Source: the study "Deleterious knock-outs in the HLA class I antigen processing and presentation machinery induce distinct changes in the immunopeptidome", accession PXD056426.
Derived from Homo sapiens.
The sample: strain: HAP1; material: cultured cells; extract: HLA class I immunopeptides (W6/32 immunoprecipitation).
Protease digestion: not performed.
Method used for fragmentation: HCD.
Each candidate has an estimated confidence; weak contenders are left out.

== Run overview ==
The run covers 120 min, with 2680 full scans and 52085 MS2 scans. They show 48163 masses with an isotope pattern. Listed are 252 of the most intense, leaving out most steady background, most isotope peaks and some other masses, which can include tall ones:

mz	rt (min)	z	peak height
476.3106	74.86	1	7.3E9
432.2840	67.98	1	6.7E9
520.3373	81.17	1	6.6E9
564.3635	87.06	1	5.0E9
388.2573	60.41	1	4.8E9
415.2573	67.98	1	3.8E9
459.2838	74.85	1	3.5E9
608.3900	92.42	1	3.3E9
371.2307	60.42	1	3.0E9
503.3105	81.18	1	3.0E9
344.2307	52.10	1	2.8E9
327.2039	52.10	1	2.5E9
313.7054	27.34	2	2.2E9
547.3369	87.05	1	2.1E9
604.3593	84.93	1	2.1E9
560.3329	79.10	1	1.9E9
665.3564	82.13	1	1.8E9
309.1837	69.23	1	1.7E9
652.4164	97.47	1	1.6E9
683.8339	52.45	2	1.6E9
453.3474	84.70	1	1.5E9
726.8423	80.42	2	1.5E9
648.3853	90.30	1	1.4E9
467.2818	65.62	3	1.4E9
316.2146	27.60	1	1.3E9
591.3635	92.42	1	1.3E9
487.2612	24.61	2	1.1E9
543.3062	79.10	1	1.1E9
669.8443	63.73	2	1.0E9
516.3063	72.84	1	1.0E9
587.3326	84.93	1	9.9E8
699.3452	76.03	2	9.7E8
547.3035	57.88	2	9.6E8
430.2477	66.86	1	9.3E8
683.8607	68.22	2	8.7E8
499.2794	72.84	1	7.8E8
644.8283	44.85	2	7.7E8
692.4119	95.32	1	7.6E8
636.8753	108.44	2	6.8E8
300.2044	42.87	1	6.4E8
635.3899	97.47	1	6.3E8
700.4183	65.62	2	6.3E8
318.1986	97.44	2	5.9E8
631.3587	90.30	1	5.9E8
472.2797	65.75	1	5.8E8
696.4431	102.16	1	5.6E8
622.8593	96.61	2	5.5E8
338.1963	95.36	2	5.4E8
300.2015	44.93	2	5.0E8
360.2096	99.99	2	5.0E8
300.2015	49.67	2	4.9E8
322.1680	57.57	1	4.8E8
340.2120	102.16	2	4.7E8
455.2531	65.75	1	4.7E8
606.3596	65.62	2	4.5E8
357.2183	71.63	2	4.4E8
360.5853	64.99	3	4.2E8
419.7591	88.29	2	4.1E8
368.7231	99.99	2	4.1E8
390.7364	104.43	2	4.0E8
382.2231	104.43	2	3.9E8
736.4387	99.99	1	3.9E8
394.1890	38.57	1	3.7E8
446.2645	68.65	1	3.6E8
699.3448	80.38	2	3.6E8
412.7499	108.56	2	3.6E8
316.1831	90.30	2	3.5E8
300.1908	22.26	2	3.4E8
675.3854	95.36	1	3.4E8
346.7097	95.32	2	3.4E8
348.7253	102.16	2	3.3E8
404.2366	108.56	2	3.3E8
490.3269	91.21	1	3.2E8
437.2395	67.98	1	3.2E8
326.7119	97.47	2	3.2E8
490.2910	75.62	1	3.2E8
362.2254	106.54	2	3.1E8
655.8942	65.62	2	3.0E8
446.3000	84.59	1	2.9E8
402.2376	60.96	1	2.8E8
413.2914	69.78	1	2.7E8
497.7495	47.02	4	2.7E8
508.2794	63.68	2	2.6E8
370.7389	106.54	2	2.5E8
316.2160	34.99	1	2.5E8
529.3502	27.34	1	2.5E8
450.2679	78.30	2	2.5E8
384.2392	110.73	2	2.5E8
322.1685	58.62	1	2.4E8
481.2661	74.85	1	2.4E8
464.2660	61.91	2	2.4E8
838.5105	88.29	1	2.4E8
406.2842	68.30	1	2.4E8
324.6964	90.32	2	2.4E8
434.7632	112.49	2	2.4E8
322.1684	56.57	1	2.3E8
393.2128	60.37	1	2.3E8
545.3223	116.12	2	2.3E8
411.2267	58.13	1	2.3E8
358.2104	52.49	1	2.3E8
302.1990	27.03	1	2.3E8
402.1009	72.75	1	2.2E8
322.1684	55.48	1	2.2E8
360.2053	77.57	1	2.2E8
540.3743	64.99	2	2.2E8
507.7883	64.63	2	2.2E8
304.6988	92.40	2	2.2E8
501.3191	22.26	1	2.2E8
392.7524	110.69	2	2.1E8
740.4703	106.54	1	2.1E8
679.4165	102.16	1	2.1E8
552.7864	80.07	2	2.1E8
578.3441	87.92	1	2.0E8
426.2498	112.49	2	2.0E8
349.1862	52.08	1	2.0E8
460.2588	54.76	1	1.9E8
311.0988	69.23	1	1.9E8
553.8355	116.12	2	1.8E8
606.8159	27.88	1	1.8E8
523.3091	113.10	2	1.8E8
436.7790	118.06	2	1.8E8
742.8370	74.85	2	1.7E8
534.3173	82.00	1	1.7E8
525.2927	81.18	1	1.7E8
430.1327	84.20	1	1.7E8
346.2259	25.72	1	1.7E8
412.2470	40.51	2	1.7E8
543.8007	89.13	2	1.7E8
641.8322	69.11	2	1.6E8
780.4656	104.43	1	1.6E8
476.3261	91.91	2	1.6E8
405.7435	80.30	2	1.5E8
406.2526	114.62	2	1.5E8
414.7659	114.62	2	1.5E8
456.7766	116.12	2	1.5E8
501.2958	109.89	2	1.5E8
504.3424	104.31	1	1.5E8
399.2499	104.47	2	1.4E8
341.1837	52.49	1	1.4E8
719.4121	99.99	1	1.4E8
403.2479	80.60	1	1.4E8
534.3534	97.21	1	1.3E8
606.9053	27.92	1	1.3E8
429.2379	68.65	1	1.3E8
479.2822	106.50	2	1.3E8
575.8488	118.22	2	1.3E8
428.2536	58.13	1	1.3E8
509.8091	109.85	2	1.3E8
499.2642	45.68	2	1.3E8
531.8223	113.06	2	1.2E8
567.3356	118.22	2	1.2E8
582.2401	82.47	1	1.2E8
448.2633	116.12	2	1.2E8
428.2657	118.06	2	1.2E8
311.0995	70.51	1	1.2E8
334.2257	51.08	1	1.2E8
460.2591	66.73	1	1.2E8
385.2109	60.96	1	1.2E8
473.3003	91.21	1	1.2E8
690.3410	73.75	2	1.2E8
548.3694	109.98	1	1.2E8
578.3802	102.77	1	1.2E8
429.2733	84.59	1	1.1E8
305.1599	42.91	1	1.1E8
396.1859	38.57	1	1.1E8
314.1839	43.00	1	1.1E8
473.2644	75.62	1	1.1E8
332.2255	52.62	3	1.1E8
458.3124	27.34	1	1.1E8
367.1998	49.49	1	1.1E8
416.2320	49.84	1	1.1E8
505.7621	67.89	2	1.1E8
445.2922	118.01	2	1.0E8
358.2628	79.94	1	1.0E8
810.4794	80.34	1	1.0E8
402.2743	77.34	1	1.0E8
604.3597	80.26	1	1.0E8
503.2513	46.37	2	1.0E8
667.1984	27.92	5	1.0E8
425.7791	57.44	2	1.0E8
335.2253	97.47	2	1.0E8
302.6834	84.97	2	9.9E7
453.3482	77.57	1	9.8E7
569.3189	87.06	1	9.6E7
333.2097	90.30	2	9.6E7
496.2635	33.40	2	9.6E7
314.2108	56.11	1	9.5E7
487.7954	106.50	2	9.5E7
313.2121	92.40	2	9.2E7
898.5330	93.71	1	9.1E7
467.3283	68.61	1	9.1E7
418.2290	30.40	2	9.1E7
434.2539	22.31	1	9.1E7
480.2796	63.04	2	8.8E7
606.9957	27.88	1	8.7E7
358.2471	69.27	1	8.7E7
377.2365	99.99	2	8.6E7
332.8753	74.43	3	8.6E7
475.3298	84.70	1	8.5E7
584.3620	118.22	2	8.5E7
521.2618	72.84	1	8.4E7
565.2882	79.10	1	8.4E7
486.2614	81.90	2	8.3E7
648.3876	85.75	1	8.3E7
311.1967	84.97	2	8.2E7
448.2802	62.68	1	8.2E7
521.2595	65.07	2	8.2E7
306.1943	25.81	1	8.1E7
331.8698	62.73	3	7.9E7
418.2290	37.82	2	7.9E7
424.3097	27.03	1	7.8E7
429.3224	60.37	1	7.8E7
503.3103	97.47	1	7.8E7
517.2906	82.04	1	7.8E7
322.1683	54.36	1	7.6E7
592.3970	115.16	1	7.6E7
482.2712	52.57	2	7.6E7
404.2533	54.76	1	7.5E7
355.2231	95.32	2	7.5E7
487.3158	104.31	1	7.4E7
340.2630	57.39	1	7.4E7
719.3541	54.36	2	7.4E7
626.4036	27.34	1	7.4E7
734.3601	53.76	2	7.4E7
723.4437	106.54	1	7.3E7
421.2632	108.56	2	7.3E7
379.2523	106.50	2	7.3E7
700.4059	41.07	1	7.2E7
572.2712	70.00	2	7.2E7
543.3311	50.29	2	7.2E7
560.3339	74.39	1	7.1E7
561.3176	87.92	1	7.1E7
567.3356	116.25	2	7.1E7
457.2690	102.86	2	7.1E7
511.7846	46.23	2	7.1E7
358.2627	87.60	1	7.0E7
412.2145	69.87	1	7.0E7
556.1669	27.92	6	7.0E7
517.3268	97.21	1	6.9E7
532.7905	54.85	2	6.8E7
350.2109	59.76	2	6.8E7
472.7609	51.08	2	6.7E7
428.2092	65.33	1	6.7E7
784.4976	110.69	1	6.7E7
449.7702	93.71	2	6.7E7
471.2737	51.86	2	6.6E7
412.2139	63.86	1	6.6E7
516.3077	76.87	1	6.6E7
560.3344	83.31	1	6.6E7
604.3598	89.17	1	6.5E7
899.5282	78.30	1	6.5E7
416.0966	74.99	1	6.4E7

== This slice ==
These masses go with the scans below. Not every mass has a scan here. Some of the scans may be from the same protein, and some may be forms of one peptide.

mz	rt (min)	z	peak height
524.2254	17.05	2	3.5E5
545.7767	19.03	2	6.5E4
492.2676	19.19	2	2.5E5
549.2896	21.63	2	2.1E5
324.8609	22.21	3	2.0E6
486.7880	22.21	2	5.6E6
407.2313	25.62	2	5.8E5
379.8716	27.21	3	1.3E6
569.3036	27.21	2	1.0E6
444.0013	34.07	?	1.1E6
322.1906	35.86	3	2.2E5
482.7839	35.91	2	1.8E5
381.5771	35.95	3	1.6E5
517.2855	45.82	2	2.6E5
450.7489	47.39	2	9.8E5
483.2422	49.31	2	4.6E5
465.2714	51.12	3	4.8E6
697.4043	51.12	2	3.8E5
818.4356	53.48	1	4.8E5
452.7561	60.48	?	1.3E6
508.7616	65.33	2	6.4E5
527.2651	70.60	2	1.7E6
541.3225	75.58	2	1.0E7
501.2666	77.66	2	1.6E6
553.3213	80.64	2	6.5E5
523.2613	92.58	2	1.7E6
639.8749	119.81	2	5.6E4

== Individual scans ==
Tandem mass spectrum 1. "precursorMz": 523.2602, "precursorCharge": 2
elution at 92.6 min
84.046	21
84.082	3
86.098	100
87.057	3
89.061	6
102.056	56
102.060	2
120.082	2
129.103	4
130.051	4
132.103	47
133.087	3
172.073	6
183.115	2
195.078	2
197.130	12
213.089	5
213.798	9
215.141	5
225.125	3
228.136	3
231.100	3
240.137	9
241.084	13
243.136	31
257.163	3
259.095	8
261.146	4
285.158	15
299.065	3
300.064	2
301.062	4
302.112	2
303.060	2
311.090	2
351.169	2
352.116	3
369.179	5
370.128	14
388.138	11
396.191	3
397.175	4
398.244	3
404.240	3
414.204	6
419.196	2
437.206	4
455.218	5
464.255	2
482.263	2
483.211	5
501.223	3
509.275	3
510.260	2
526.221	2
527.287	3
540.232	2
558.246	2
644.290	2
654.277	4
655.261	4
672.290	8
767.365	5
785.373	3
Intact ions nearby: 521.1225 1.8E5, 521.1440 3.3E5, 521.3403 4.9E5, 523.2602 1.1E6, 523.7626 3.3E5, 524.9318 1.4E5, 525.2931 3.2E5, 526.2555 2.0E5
Labelled peaks: 132.103 -> y(1)+ +L; 261.146 -> y(2)+ +E; 259.095 -> b(2)+ +EE; 388.138 -> b(3)+ +E; 501.223 -> b(4)+ +I; 558.246 -> b(5)+ +G; 672.290 -> b(6)+ +N; 785.373 -> b(7)+ +L; 243.136 -> y(2)-H2O+; 527.287 -> y(5)-H2O+; 241.084 -> b(2)-H2O+; 370.128 -> b(3)-H2O+; 483.211 -> b(4)-H2O+; 540.232 -> b(5)-H2O+; 654.277 -> b(6)-H2O+; 655.261 -> b(6)-NH3+; 767.365 -> b(7)-H2O+; 102.056 -> a(1)+; 231.100 -> a(2)+; 644.290 -> a(6)+; 172.073 -> internal GN; 228.136 -> internal NL; 285.158 -> internal IGN; 398.244 -> internal IGNL; 414.204 -> internal EIGN; 84.046 -> immonium E-H2O; 86.098 -> immonium L/I; 87.057 -> immonium N
Ranked matches:
#1 EEEIGNLEL | 0.99

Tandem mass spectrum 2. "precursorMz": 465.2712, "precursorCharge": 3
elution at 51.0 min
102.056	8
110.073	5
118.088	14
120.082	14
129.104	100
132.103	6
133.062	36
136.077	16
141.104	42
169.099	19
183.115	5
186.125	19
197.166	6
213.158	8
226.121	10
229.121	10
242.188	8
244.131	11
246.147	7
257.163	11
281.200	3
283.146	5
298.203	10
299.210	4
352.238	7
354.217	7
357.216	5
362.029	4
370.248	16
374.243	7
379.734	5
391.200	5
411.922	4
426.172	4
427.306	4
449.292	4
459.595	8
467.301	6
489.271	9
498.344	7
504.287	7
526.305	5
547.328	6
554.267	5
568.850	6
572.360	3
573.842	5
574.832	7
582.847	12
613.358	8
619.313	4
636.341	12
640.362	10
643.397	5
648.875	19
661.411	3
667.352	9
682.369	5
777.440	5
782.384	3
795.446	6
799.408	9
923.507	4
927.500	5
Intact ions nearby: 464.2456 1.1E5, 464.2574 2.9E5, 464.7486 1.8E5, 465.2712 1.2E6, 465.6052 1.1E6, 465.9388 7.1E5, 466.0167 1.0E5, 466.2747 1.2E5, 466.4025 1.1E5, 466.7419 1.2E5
Labelled peaks: 133.062 -> y(1)+ +N; 246.147 -> y(2)+ +L; 374.243 -> y(3)+ +K; 489.271 -> y(4)+ +D; 636.341 -> y(5)+ +F; 799.408 -> y(6)+ +Y; 927.500 -> y(7)+ +K; 613.358 -> y(10)++ +GKL; 648.875 -> y(11)++ +A; 169.099 -> b(2)+ +PA; 226.121 -> b(3)+ +G; 354.217 -> b(4)+ +K; 467.301 -> b(5)+ +L; 298.203 -> b(6)++ +K; 379.734 -> b(7)++ +Y; 574.832 -> b(10)++ +FDK; 229.121 -> y(2)-NH3+; 357.216 -> y(3)-NH3+; 619.313 -> y(5)-NH3+; 782.384 -> y(6)-NH3+; 391.200 -> y(6)-H2O++; 640.362 -> y(11)-NH3++; 449.292 -> b(5)-H2O+; 141.104 -> a(2)+; 459.595 -> parent-NH3+++; 186.125 -> internal GK; 242.188 -> internal KL; 244.131 -> internal DK; 257.163 -> internal AGK; 299.210 -> internal GKL; 370.248 -> internal AGKL; 426.172 -> internal YFD; 427.306 -> internal GKLK; 504.287 -> internal FDKL; 554.267 -> internal KYFD; 120.082 -> immonium F; 136.077 -> immonium Y
Ranked matches:
#1 PAGKLKYFDKLN | 0.99

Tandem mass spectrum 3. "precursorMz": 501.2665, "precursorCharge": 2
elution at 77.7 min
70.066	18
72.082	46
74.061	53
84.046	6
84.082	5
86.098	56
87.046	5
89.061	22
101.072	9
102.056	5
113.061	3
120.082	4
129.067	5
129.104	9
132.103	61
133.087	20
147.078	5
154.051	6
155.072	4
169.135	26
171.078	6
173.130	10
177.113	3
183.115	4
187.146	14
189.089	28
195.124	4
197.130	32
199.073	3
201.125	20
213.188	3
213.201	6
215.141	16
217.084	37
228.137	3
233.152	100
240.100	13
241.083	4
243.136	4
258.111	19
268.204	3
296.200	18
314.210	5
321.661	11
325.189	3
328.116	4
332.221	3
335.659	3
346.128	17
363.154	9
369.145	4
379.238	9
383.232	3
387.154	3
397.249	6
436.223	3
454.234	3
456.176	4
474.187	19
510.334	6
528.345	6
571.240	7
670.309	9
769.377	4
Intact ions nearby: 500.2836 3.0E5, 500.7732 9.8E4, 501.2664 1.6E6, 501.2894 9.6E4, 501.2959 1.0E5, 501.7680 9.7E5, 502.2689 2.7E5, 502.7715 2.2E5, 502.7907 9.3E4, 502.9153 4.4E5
Labelled peaks: 132.103 -> y(1)+ +L; 233.152 -> y(2)+ +T; 332.221 -> y(3)+ +V; 528.345 -> y(5)+ +PV; 217.084 -> b(2)+ +SE; 346.128 -> b(3)+ +E; 474.187 -> b(4)+ +Q; 571.240 -> b(5)+ +P; 670.309 -> b(6)+ +V; 769.377 -> b(7)+ +V; 215.141 -> y(2)-H2O+; 314.210 -> y(3)-H2O+; 510.334 -> y(5)-H2O+; 199.073 -> b(2)-H2O+; 328.116 -> b(3)-H2O+; 456.176 -> b(4)-H2O+; 189.089 -> a(2)+; 169.135 -> internal PV-CO; 173.130 -> internal VT-CO; 183.115 -> internal VT-H2O; 197.130 -> internal PV; 201.125 -> internal VT; 240.100 -> internal EQ-H2O; 258.111 -> internal EQ; 296.200 -> internal PVV; 325.189 -> internal QPV; 369.145 -> internal EEQ-H2O; 387.154 -> internal EEQ; 397.249 -> internal PVVT; 454.234 -> internal EQPV; 70.066 -> immonium P; 72.082 -> immonium V; 74.061 -> immonium T; 84.046 -> immonium E-H2O; 86.098 -> immonium L/I; 101.072 -> immonium Q; 102.056 -> immonium E
Ranked matches:
#1 SEEQPVVTL | 0.99

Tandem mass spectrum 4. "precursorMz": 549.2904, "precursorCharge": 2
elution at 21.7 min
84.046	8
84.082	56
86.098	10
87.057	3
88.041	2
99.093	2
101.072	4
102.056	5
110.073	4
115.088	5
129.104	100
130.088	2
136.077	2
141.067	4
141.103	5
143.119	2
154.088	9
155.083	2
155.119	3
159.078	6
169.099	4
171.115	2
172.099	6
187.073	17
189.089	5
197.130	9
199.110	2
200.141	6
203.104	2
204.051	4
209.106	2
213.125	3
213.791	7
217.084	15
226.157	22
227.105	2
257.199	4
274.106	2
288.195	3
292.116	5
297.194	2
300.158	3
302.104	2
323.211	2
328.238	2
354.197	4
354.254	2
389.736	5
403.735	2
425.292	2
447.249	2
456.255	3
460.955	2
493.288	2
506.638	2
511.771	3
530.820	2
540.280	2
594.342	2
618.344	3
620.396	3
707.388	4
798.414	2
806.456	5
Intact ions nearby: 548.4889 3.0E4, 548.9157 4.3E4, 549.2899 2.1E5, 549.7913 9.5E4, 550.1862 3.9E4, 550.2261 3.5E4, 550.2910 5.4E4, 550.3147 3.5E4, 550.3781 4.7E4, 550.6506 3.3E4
Labelled peaks: 292.116 -> y(3)+ +SEG; 798.414 -> y(8)+; 456.255 -> y(9)++ +L; 187.073 -> b(2)+ +GE; 300.158 -> b(3)+ +L; 707.388 -> b(7)+; 354.197 -> b(7)++; 806.456 -> b(8)+ +V; 403.735 -> b(8)++; 447.249 -> b(9)++ +S; 511.771 -> b(10)++ +E; 274.106 -> y(3)-H2O+; 618.344 -> b(6)-H2O+; 159.078 -> a(2)+; 540.280 -> parent-H2O++; 84.046 -> immonium E-H2O; 84.082 -> immonium K-NH3; 86.098 -> immonium L/I; 102.056 -> immonium E; 110.073 -> immonium H
Ranked matches:
#1 GELAKHAVSEG | 0.99

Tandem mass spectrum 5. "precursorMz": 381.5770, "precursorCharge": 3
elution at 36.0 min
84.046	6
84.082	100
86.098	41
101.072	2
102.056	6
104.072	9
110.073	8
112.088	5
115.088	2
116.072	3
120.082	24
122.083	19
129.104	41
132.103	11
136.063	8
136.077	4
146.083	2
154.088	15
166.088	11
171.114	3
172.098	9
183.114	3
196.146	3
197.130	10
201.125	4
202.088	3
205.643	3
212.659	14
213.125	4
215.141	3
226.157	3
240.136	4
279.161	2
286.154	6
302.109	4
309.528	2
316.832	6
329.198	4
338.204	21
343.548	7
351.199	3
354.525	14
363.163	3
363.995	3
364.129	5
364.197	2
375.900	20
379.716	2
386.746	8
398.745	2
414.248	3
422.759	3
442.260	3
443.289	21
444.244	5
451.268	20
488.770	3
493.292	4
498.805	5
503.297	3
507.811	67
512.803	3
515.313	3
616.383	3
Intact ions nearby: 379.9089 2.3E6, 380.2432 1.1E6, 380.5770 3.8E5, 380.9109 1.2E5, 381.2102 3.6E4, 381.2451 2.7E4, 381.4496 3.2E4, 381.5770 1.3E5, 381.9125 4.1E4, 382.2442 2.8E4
Labelled peaks: 132.103 -> y(1)+ +L; 503.297 -> y(4)+ +QRS; 616.383 -> y(5)+ +I; 386.746 -> y(6)++ +R; 443.289 -> y(7)++ +L; 507.811 -> y(8)++ +E; 201.125 -> y(2)-H2O+; 498.805 -> y(8)-H2O++; 240.136 -> b(2)-H2O+; 375.900 -> parent-NH3+++; 84.046 -> immonium E-H2O; 84.082 -> immonium K-NH3; 86.098 -> immonium L/I; 101.072 -> immonium Q; 102.056 -> immonium E; 112.088 -> immonium R-NH3
Ranked matches:
#1 KELRIQRSL | 0.99

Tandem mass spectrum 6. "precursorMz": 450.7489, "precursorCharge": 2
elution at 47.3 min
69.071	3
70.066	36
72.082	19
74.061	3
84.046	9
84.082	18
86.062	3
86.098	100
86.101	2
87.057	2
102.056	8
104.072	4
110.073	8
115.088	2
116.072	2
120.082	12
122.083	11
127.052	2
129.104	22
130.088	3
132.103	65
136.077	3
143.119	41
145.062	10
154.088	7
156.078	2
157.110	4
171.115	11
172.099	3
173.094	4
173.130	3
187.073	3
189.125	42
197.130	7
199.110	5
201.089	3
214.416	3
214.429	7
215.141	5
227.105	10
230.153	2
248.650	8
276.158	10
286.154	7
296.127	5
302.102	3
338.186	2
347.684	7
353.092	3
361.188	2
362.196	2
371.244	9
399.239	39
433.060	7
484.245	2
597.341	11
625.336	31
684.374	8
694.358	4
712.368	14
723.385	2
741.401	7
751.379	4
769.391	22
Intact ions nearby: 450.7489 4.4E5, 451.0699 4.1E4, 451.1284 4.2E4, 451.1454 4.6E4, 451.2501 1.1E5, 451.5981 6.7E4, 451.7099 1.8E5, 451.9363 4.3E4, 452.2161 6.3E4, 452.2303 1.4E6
Labelled peaks: 132.103 -> y(1)+ +I; 189.125 -> y(2)+ +G; 276.158 -> y(3)+ +S; 286.154 -> b(2)+ +RE; 399.239 -> b(3)+ +L; 248.650 -> b(4)++ +P; 625.336 -> b(5)+ +E; 712.368 -> b(6)+ +S; 769.391 -> b(7)+ +G; 171.115 -> y(2)-H2O+; 484.245 -> y(5)-H2O+; 694.358 -> b(6)-H2O+; 347.684 -> b(6)-H2O++; 751.379 -> b(7)-H2O+; 371.244 -> a(3)+; 597.341 -> a(5)+; 684.374 -> a(6)+; 741.401 -> a(7)+; 127.052 -> internal SG-H2O; 145.062 -> internal SG; 199.110 -> internal PE-CO; 227.105 -> internal PE; 70.066 -> immonium P; 84.046 -> immonium E-H2O; 86.098 -> immonium L/I; 102.056 -> immonium E
Ranked matches:
#1 RELPESGI | 0.99

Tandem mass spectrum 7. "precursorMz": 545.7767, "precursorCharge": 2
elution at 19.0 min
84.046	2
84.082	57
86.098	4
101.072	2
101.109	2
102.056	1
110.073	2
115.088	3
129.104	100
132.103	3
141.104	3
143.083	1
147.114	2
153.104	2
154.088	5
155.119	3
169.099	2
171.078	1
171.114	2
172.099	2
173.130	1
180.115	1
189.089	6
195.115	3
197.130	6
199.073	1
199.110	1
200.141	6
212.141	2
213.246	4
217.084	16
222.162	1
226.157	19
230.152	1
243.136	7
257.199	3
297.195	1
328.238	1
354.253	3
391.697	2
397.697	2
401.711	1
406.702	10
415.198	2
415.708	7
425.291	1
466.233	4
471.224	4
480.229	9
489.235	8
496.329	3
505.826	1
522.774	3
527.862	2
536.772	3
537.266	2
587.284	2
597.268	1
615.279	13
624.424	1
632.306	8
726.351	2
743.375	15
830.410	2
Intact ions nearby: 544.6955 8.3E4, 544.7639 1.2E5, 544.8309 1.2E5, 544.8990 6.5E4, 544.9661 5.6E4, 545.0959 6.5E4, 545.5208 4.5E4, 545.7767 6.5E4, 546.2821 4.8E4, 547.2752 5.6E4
Labelled peaks: 132.103 -> y(1)+ +L; 415.198 -> b(3)+ +REE; 615.279 -> b(5)+ +EA; 743.375 -> b(6)+ +K; 830.410 -> b(7)+ +S; 415.708 -> b(7)++; 480.229 -> b(8)++ +E; 243.136 -> y(2)-H2O+; 597.268 -> b(5)-H2O+; 726.351 -> b(6)-NH3+; 406.702 -> b(7)-H2O++; 471.224 -> b(8)-H2O++; 587.284 -> a(5)+; 536.772 -> parent-H2O++; 537.266 -> parent-NH3++; 84.046 -> immonium E-H2O; 84.082 -> immonium K-NH3; 86.098 -> immonium L/I; 101.109 -> immonium K; 102.056 -> immonium E
Ranked matches:
#1 REEEAKSEL | 0.99

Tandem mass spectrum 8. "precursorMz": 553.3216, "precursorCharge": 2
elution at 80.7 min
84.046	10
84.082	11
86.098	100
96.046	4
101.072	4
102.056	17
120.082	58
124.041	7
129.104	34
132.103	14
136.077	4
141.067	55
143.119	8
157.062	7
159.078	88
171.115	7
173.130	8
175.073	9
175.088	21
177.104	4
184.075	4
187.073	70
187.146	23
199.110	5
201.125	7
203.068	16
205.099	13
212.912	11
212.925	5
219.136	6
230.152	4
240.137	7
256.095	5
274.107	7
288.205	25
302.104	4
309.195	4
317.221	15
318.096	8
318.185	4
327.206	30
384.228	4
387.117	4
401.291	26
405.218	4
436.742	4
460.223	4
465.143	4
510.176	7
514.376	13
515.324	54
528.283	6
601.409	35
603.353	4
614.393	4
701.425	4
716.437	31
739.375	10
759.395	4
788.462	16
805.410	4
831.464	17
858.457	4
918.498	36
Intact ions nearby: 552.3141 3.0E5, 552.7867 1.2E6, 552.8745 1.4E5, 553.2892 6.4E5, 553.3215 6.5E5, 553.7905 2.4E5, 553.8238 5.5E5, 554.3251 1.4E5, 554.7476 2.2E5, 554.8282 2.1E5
Labelled peaks: 132.103 -> y(1)+ +L; 317.221 -> y(3)+ +KG; 515.324 -> y(5)+ +PT; 614.393 -> y(6)+ +V; 701.425 -> y(7)+ +S; 788.462 -> y(8)+ +S; 205.099 -> b(2)+ +FG; 318.185 -> b(3)+ +I; 405.218 -> b(4)+ +S; 171.115 -> y(2)-H2O+; 177.104 -> a(2)+; 309.195 -> internal PTK-H2O; 327.206 -> internal PTK; 384.228 -> internal PTKG; 84.082 -> immonium K-NH3; 86.098 -> immonium L/I; 120.082 -> immonium F
Ranked matches:
#1 FGISSVPTKGL | 0.99

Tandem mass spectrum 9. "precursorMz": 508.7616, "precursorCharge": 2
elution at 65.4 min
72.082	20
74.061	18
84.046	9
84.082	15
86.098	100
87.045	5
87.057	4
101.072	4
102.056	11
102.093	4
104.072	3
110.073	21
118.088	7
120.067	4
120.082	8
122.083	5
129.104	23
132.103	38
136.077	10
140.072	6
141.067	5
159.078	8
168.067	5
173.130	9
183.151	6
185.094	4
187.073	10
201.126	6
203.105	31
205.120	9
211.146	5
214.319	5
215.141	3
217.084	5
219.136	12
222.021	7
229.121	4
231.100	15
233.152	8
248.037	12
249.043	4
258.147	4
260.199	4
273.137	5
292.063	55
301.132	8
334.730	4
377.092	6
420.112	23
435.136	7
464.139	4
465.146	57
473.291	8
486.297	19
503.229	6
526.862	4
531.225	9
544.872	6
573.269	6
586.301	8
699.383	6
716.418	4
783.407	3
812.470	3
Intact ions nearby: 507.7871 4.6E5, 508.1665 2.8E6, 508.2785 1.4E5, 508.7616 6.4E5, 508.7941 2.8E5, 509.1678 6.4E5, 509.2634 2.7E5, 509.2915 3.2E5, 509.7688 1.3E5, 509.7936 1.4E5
Labelled peaks: 132.103 -> y(1)+ +L; 219.136 -> y(2)+ +S; 486.297 -> y(5)+ +PLG; 231.100 -> b(2)+ +TE; 531.225 -> b(4)+ +YH; 201.126 -> y(2)-H2O+; 258.147 -> y(3)-H2O+; 74.061 -> a(1)+; 203.105 -> a(2)+; 503.229 -> a(4)+; 84.046 -> immonium E-H2O; 86.098 -> immonium L/I; 102.056 -> immonium E; 110.073 -> immonium H; 136.077 -> immonium Y
Ranked matches:
#1 TEYHPLGSL | 0.99

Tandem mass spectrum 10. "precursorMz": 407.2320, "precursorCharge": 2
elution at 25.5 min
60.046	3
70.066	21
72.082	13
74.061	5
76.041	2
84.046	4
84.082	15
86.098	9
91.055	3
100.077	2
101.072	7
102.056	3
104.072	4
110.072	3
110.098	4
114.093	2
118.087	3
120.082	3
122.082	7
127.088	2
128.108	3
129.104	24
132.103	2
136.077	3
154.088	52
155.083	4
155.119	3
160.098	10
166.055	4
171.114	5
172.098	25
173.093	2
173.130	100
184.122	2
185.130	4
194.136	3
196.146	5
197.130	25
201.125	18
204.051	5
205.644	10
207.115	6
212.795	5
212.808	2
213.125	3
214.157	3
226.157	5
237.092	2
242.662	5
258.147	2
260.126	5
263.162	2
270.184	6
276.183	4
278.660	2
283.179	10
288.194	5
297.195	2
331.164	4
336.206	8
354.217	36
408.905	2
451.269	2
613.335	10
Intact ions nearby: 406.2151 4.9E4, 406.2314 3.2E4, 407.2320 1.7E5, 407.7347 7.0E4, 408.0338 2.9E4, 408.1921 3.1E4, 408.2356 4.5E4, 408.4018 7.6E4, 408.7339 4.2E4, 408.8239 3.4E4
Labelled peaks: 76.041 -> y(1)+ +G; 260.126 -> y(3)+ +PS; 331.164 -> y(4)+ +A; 278.660 -> y(6)++ +PK; 613.335 -> y(7)+ +G; 201.125 -> b(2)+ +TV; 258.147 -> b(3)+ +G; 74.061 -> a(1)+; 173.130 -> a(2)+; 283.179 -> internal GPK; 297.195 -> internal PKA; 354.217 -> internal GPKA; 60.046 -> immonium S; 70.066 -> immonium P; 72.082 -> immonium V; 84.082 -> immonium K-NH3
Ranked matches:
#1 TVGPKAPSG | 0.98

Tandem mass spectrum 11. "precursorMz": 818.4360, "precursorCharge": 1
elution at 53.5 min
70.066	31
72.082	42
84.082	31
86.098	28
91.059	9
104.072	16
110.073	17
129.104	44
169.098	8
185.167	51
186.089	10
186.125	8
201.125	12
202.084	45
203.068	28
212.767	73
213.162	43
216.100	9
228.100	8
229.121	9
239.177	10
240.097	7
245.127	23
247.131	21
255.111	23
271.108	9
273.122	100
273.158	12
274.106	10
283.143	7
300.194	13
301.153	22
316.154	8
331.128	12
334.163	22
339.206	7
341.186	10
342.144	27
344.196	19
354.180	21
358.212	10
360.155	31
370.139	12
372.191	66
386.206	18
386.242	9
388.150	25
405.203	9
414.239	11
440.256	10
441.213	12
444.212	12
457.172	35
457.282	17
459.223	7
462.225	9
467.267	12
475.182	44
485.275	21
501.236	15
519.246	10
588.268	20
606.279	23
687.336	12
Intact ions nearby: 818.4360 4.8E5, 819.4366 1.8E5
Labelled peaks: 247.131 -> y(2)+ +DL; 334.163 -> y(3)+ +S; 405.203 -> y(4)+ +A; 462.225 -> y(5)+ +G; 519.246 -> y(6)+ +G; 606.279 -> y(7)+ +S; 213.162 -> b(2)+ +VI; 300.194 -> b(3)+ +S; 414.239 -> b(5)+ +GG; 485.275 -> b(6)+ +A; 687.336 -> b(8)+ +SD; 229.121 -> y(2)-H2O+; 316.154 -> y(3)-H2O+; 444.212 -> y(5)-H2O+; 501.236 -> y(6)-H2O+; 588.268 -> y(7)-H2O+; 339.206 -> b(4)-H2O+; 467.267 -> b(6)-H2O+; 185.167 -> a(2)+; 386.242 -> a(5)+; 457.282 -> a(6)+; 186.089 -> internal GGA; 202.084 -> internal SGG; 216.100 -> internal GAS; 273.122 -> internal SGGA; 274.106 -> internal ASD; 331.128 -> internal GASD; 72.082 -> immonium V; 86.098 -> immonium L/I
Ranked matches:
#1 VISGGASDL | 0.99

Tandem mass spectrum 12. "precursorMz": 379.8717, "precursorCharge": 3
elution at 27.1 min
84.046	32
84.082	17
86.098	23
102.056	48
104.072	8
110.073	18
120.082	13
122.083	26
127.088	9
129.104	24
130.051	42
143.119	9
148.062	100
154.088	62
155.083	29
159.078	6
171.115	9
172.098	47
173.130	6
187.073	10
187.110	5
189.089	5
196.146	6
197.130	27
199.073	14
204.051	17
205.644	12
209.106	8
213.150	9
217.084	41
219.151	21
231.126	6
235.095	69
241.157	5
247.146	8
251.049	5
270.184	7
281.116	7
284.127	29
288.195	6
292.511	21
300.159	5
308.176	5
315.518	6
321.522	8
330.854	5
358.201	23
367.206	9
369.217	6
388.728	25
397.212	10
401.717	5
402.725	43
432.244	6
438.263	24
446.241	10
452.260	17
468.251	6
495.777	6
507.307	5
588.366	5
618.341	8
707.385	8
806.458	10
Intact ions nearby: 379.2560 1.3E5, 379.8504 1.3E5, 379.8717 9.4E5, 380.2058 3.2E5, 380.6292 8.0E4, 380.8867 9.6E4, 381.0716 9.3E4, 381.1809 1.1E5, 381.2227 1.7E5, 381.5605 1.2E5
Labelled peaks: 148.062 -> y(1)+ +E; 235.095 -> y(2)+ +S; 155.083 -> b(2)+ +PG; 284.127 -> b(3)+ +E; 397.212 -> b(4)+ +L; 468.251 -> b(5)+ +A; 367.206 -> b(7)++ +KH; 402.725 -> b(8)++ +A; 452.260 -> b(9)++ +V; 495.777 -> b(10)++ +S; 130.051 -> y(1)-H2O+; 217.084 -> y(2)-H2O+; 358.201 -> b(7)-H2O++; 127.088 -> a(2)+; 369.217 -> a(4)+; 143.119 -> internal AV-CO; 159.078 -> internal GE-CO; 171.115 -> internal AV; 187.073 -> internal GE; 187.110 -> internal VS; 209.106 -> internal HA; 300.159 -> internal GEL; 308.176 -> internal HAV; 84.046 -> immonium E-H2O; 84.082 -> immonium K-NH3; 86.098 -> immonium L/I; 102.056 -> immonium E; 110.073 -> immonium H
Ranked matches:
#1 PGELAKHAVSE | 0.99

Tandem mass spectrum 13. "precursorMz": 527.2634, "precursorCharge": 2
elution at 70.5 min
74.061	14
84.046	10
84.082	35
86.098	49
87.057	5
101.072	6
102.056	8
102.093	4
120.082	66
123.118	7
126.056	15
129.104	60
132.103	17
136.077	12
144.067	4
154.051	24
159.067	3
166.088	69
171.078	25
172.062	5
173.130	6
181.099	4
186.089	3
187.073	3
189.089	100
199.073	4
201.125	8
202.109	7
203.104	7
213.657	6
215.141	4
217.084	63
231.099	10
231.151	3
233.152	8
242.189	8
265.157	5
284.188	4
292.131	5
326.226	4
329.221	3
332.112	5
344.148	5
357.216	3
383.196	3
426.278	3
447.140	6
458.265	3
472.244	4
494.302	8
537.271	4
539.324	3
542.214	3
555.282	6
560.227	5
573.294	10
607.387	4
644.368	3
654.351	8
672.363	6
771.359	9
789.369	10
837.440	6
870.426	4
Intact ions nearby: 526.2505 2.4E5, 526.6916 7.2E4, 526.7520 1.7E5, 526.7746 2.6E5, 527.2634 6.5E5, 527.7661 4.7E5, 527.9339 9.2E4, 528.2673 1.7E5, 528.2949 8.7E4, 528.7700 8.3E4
Labelled peaks: 166.088 -> y(1)+ +F; 265.157 -> y(2)+ +V; 494.302 -> y(4)+ +KT; 607.387 -> y(5)+ +L; 837.440 -> y(7)+ +DD; 217.084 -> b(2)+ +SE; 332.112 -> b(3)+ +D; 447.140 -> b(4)+ +D; 560.227 -> b(5)+ +L; 789.369 -> b(7)+ +KT; 199.073 -> b(2)-H2O+; 542.214 -> b(5)-H2O+; 771.359 -> b(7)-H2O+; 870.426 -> b(8)-H2O+; 189.089 -> a(2)+; 173.130 -> internal TV-CO; 201.125 -> internal TV; 242.189 -> internal LK; 329.221 -> internal KTV; 344.148 -> internal DDL; 357.216 -> internal DLK; 458.265 -> internal DLKT; 472.244 -> internal DDLK; 74.061 -> immonium T; 84.046 -> immonium E-H2O; 84.082 -> immonium K-NH3; 86.098 -> immonium L/I; 102.056 -> immonium E; 120.082 -> immonium F
Ranked matches:
#1 SEDDLKTVF | 0.99

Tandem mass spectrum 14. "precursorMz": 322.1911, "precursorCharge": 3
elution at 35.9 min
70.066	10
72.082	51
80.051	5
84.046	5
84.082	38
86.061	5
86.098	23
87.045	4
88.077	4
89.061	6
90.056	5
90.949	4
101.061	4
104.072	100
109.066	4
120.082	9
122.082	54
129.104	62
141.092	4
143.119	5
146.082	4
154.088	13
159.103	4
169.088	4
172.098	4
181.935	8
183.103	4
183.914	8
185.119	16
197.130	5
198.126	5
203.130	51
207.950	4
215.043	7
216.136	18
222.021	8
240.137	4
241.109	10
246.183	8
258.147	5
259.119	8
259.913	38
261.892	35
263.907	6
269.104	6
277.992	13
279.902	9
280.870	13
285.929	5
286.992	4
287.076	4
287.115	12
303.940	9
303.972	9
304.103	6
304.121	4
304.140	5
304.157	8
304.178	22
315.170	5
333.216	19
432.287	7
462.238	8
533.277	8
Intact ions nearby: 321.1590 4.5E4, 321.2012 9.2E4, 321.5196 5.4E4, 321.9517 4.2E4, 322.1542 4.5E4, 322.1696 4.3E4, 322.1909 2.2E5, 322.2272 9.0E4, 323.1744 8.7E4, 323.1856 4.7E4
Labelled peaks: 246.183 -> y(2)+ +KV; 333.216 -> y(3)+ +S; 432.287 -> y(4)+ +V; 258.147 -> b(2)+ +KE; 462.238 -> b(4)+ +FG; 533.277 -> b(5)+ +A; 240.137 -> b(2)-H2O+; 72.082 -> immonium V; 84.046 -> immonium E-H2O; 84.082 -> immonium K-NH3; 120.082 -> immonium F
Ranked matches:
#1 KEFGAVSKV | 0.99

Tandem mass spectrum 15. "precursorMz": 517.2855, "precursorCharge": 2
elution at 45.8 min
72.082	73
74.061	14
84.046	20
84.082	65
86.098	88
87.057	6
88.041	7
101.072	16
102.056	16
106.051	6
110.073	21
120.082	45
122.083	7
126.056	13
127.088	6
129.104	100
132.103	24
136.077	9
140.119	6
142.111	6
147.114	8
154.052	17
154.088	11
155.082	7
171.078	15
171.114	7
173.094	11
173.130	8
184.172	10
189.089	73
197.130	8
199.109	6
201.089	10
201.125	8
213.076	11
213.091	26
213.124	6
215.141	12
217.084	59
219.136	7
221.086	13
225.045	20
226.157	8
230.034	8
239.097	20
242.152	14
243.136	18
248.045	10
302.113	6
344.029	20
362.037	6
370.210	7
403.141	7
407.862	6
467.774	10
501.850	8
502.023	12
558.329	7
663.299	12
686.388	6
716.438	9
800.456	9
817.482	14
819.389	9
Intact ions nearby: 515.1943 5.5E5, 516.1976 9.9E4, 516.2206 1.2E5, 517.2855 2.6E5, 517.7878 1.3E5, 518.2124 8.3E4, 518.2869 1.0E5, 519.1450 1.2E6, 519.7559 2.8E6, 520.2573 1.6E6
Labelled peaks: 132.103 -> y(1)+ +L; 716.438 -> y(6)+; 817.482 -> y(7)+ +T; 217.084 -> b(2)+ +SE; 242.152 -> y(2)-H2O+; 243.136 -> y(2)-NH3+; 370.210 -> y(3)-H2O+; 800.456 -> y(7)-NH3+; 189.089 -> a(2)+; 74.061 -> immonium T; 84.046 -> immonium E-H2O; 84.082 -> immonium K-NH3; 86.098 -> immonium L/I; 101.072 -> immonium Q; 102.056 -> immonium E
Ranked matches:
#1 SETSKLQQL | 0.90

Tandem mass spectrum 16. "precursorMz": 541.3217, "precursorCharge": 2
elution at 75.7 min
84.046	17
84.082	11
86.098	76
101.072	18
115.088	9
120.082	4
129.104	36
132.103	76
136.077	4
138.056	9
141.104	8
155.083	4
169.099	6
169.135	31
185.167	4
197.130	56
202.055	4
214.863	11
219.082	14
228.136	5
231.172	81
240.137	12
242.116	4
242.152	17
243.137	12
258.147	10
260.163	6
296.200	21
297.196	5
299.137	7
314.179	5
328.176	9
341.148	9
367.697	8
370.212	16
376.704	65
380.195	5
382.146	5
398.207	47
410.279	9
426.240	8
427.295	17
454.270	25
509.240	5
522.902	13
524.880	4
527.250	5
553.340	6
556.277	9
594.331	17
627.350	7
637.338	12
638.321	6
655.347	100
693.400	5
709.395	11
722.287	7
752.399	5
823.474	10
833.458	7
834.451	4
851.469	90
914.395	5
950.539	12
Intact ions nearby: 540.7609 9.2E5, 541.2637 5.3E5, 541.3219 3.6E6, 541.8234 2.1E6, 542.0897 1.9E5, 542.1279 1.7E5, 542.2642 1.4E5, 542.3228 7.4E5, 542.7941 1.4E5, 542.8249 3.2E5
Labelled peaks: 132.103 -> y(1)+ +L; 231.172 -> y(2)+ +V; 427.295 -> y(4)+ +PV; 258.147 -> b(2)+ +KE; 556.277 -> b(6)+; 655.347 -> b(7)+ +V; 328.176 -> b(7)++; 752.399 -> b(8)+ +P; 376.704 -> b(8)++; 851.469 -> b(9)+ +V; 426.240 -> b(9)++; 950.539 -> b(10)+ +V; 240.137 -> b(2)-H2O+; 637.338 -> b(7)-H2O+; 638.321 -> b(7)-NH3+; 367.697 -> b(8)-H2O++; 833.458 -> b(9)-H2O+; 834.451 -> b(9)-NH3+; 627.350 -> a(7)+; 823.474 -> a(9)+; 155.083 -> internal PG; 169.135 -> internal VP-CO; 197.130 -> internal VP; 242.116 -> internal PGS; 296.200 -> internal VPV; 299.137 -> internal PGSG; 398.207 -> internal PGSGV; 84.046 -> immonium E-H2O; 84.082 -> immonium K-NH3; 86.098 -> immonium L/I
Ranked matches:
#1 KEPGSGVPVVL | 0.99

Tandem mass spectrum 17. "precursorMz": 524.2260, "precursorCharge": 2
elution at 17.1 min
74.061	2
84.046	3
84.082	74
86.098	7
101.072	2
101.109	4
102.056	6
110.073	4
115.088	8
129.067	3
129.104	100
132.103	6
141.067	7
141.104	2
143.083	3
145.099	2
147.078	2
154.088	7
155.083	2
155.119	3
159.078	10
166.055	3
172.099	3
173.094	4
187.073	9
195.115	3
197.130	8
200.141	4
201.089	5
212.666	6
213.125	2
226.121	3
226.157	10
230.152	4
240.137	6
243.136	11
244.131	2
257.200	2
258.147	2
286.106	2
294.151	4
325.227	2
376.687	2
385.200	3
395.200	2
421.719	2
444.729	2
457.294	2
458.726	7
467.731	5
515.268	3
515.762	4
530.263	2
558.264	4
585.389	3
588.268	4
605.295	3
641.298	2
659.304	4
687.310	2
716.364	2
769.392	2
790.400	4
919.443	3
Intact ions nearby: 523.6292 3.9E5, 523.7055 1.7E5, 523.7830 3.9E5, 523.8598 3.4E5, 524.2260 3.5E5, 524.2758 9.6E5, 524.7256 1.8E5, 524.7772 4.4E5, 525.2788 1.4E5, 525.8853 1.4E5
Labelled peaks: 166.055 -> y(1)+ +M[+15.9949]; 294.151 -> y(2)+ +K; 395.200 -> y(3)+ +T; 558.264 -> y(4)+ +Y; 687.310 -> y(5)+ +E; 187.073 -> b(2)+ +GE; 230.152 -> y(2)-CH4SO+; 159.078 -> a(2)+; 74.061 -> immonium T; 84.046 -> immonium E-H2O; 84.082 -> immonium K-NH3; 101.109 -> immonium K; 102.056 -> immonium E
Ranked matches:
#1 GESSEYTKM[+15.9949] | 0.90

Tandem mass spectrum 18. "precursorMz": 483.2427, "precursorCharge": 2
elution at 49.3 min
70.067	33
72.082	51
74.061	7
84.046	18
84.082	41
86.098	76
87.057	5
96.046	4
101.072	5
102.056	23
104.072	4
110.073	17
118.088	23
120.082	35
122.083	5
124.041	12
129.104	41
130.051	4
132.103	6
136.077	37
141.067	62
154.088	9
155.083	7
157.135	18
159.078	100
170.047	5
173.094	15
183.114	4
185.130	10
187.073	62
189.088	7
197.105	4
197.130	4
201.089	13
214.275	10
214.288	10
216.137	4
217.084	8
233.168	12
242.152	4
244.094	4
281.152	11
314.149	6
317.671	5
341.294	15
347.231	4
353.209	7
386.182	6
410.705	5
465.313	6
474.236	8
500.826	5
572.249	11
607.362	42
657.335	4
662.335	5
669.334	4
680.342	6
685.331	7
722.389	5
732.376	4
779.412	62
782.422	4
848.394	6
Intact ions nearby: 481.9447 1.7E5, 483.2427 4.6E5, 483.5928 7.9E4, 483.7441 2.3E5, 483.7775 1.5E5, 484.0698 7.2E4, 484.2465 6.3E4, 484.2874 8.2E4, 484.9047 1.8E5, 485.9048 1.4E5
Labelled peaks: 118.088 -> y(1)+ +V; 281.152 -> y(2)+ +Y; 607.362 -> y(5)+ +GRI; 722.389 -> y(6)+ +D; 779.412 -> y(7)+ +G; 187.073 -> b(2)+ +GE; 244.094 -> b(3)+ +G; 572.249 -> b(6)+ +DGR; 685.331 -> b(7)+ +I; 848.394 -> b(8)+ +Y; 159.078 -> a(2)+; 657.335 -> a(7)+; 474.236 -> parent-H2O++; 386.182 -> internal GDGR; 72.082 -> immonium V; 84.046 -> immonium E-H2O; 86.098 -> immonium L/I; 102.056 -> immonium E; 136.077 -> immonium Y
Ranked matches:
#1 GEGDGRIYV | 0.99

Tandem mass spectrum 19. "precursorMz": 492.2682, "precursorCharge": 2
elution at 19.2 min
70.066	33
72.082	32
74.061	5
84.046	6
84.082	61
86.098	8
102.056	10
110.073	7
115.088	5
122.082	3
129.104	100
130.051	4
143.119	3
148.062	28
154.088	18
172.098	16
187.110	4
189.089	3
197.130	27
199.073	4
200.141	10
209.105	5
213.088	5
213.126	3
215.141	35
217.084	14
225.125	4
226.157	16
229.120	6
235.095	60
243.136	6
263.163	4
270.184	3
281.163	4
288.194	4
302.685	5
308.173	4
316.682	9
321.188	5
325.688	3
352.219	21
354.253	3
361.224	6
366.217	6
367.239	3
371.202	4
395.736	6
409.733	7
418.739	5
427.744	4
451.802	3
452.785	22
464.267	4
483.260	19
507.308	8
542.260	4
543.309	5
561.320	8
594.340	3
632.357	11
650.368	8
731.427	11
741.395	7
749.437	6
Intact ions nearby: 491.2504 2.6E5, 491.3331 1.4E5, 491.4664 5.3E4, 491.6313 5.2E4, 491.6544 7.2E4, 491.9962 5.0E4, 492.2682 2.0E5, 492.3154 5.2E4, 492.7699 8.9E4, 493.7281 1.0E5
Against scan 12, this peptide measures about 154.07 Da lighter. The peaks in common include that scan's y(1)+ and y(2)+. Shifted by that mass, divided by the ion's charge: that scan's b(4)+ to 243.136 (b(2)+ here), b(8)++ to 325.688 (b(6)++ here), b(10)++ to 418.739 (b(8)++ here).
Labelled peaks: 148.062 -> y(1)+ +E; 235.095 -> y(2)+ +S; 542.260 -> y(5)+ +HAV; 741.395 -> y(7)+ +AK; 371.202 -> y(7)++; 427.744 -> y(8)++ +L; 243.136 -> b(2)+ +EL; 650.368 -> b(6)+; 325.688 -> b(6)++; 749.437 -> b(7)+ +V; 418.739 -> b(8)++ +S; 130.051 -> y(1)-H2O+; 217.084 -> y(2)-H2O+; 225.125 -> b(2)-H2O+; 213.126 -> b(4)-NH3++; 561.320 -> b(5)-H2O+; 281.163 -> b(5)-H2O++; 632.357 -> b(6)-H2O+; 316.682 -> b(6)-H2O++; 731.427 -> b(7)-H2O+; 366.217 -> b(7)-H2O++; 409.733 -> b(8)-H2O++; 102.056 -> a(1)+; 215.141 -> a(2)+; 483.260 -> parent-H2O++; 187.110 -> internal VS; 200.141 -> internal AK; 209.105 -> internal HA; 308.173 -> internal HAV; 72.082 -> immonium V; 84.046 -> immonium E-H2O; 84.082 -> immonium K-NH3; 86.098 -> immonium L/I; 110.073 -> immonium H
Ranked matches:
#1 ELAKHAVSE | 0.99

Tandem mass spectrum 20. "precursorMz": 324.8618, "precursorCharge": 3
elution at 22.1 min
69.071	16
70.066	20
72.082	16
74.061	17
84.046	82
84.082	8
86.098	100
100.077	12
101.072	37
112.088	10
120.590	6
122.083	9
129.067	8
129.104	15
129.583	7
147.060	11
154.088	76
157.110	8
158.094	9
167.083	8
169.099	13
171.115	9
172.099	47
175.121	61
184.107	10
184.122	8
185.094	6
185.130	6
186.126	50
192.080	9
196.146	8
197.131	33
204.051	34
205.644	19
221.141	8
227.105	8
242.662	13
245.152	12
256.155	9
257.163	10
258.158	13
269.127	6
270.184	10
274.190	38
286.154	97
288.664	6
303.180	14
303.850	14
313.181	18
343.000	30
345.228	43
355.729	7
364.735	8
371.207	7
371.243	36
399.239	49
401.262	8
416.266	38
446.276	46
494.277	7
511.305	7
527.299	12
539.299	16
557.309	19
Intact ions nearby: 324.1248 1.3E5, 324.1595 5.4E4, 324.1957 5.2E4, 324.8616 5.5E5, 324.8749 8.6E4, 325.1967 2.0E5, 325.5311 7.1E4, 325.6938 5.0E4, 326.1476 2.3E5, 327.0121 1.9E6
Labelled peaks: 175.121 -> y(1)+ +R; 274.190 -> y(2)+ +V; 345.228 -> y(3)+ +A; 446.276 -> y(4)+ +T; 286.154 -> b(2)+ +RE; 399.239 -> b(3)+ +I; 527.299 -> b(4)+ +Q; 157.110 -> y(1)-H2O+; 158.094 -> y(1)-NH3+; 257.163 -> y(2)-NH3+; 557.309 -> y(5)-NH3+; 269.127 -> b(2)-NH3+; 258.158 -> a(2)+; 371.243 -> a(3)+; 72.082 -> immonium V; 74.061 -> immonium T; 84.046 -> immonium E-H2O; 86.098 -> immonium L/I; 101.072 -> immonium Q; 112.088 -> immonium R-NH3
Ranked matches:
#1 REIQTAVR | 0.99

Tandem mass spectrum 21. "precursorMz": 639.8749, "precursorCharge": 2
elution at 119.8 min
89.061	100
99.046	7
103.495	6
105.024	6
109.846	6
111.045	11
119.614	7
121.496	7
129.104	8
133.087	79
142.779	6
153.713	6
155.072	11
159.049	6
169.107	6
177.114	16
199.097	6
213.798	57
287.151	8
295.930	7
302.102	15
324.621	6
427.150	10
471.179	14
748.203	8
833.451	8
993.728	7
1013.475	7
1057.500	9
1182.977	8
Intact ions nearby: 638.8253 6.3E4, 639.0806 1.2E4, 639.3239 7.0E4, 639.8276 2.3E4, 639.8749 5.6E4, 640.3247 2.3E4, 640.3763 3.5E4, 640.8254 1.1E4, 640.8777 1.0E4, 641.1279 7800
Labelled peaks: -
Ranked matches: no reliable match

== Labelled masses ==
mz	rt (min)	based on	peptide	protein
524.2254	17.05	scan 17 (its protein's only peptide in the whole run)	GESSEYTKM[+15.9949]	CECR2 (rests on one peptide)
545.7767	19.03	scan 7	REEEAKSEL	EIF2B4
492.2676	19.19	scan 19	ELAKHAVSE	H2BC4 (or a close relative)
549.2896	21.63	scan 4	GELAKHAVSEG	H2BC4 (or a close relative)
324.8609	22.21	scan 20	REIQTAVR	H2BC4 (or a close relative)
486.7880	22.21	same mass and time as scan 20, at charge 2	REIQTAVR	H2BC4 (or a close relative)
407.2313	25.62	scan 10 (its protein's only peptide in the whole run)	TVGPKAPSG	H2AX (rests on one peptide)
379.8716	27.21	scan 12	PGELAKHAVSE	H2BC4 (or a close relative)
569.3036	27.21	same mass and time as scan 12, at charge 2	PGELAKHAVSE	H2BC4 (or a close relative)
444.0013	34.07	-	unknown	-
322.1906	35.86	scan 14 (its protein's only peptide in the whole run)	KEFGAVSKV	UTP15 (rests on one peptide)
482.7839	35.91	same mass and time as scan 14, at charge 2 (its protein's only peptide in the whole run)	KEFGAVSKV	UTP15 (rests on one peptide)
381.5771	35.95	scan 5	KELRIQRSL	RBM28
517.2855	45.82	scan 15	SETSKLQQL	SALL2 (or a close relative)
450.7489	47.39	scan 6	RELPESGI	EIF2B4
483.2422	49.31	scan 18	GEGDGRIYV	SRSF9
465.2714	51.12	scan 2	PAGKLKYFDKLN	PRDX4
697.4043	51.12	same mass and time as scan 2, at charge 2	PAGKLKYFDKLN	PRDX4
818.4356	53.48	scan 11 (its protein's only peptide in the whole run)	VISGGASDL	SMC1A (rests on one peptide)
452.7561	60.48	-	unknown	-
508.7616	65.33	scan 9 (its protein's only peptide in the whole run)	TEYHPLGSL	POMK (rests on one peptide)
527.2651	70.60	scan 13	SEDDLKTVF	RBM28
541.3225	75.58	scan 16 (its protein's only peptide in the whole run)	KEPGSGVPVVL	PAM (rests on one peptide)
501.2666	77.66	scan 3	SEEQPVVTL	NASP
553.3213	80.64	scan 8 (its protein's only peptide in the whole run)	FGISSVPTKGL	SARNP (rests on one peptide)
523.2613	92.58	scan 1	EEEIGNLEL	NASP
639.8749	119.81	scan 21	unknown	-

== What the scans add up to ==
- Scans 1 and 3: 2 peptides of Nuclear autoantigenic sperm protein (NASP, P49321). These scans cover residues 278-286 and 509-517 of its 788 residues.
- Scans 4, 12, 19 and 20: 4 peptides of Histone H2B type 1-C/E/F/G/I (H2BC4, P62807). These scans cover residues 93-100 and 104-115 of its 126 residues. Each could also come from a close relative.
- Scans 5 and 13: 2 peptides of RNA-binding protein 28 (RBM28, Q9NW13). These scans cover residues 126-134 and 588-596 of its 759 residues.
- Scans 6 and 7: 2 peptides of Translation initiation factor eIF2B subunit delta (EIF2B4, Q9UI10). These scans cover residues 75-82 and 292-300 of its 523 residues.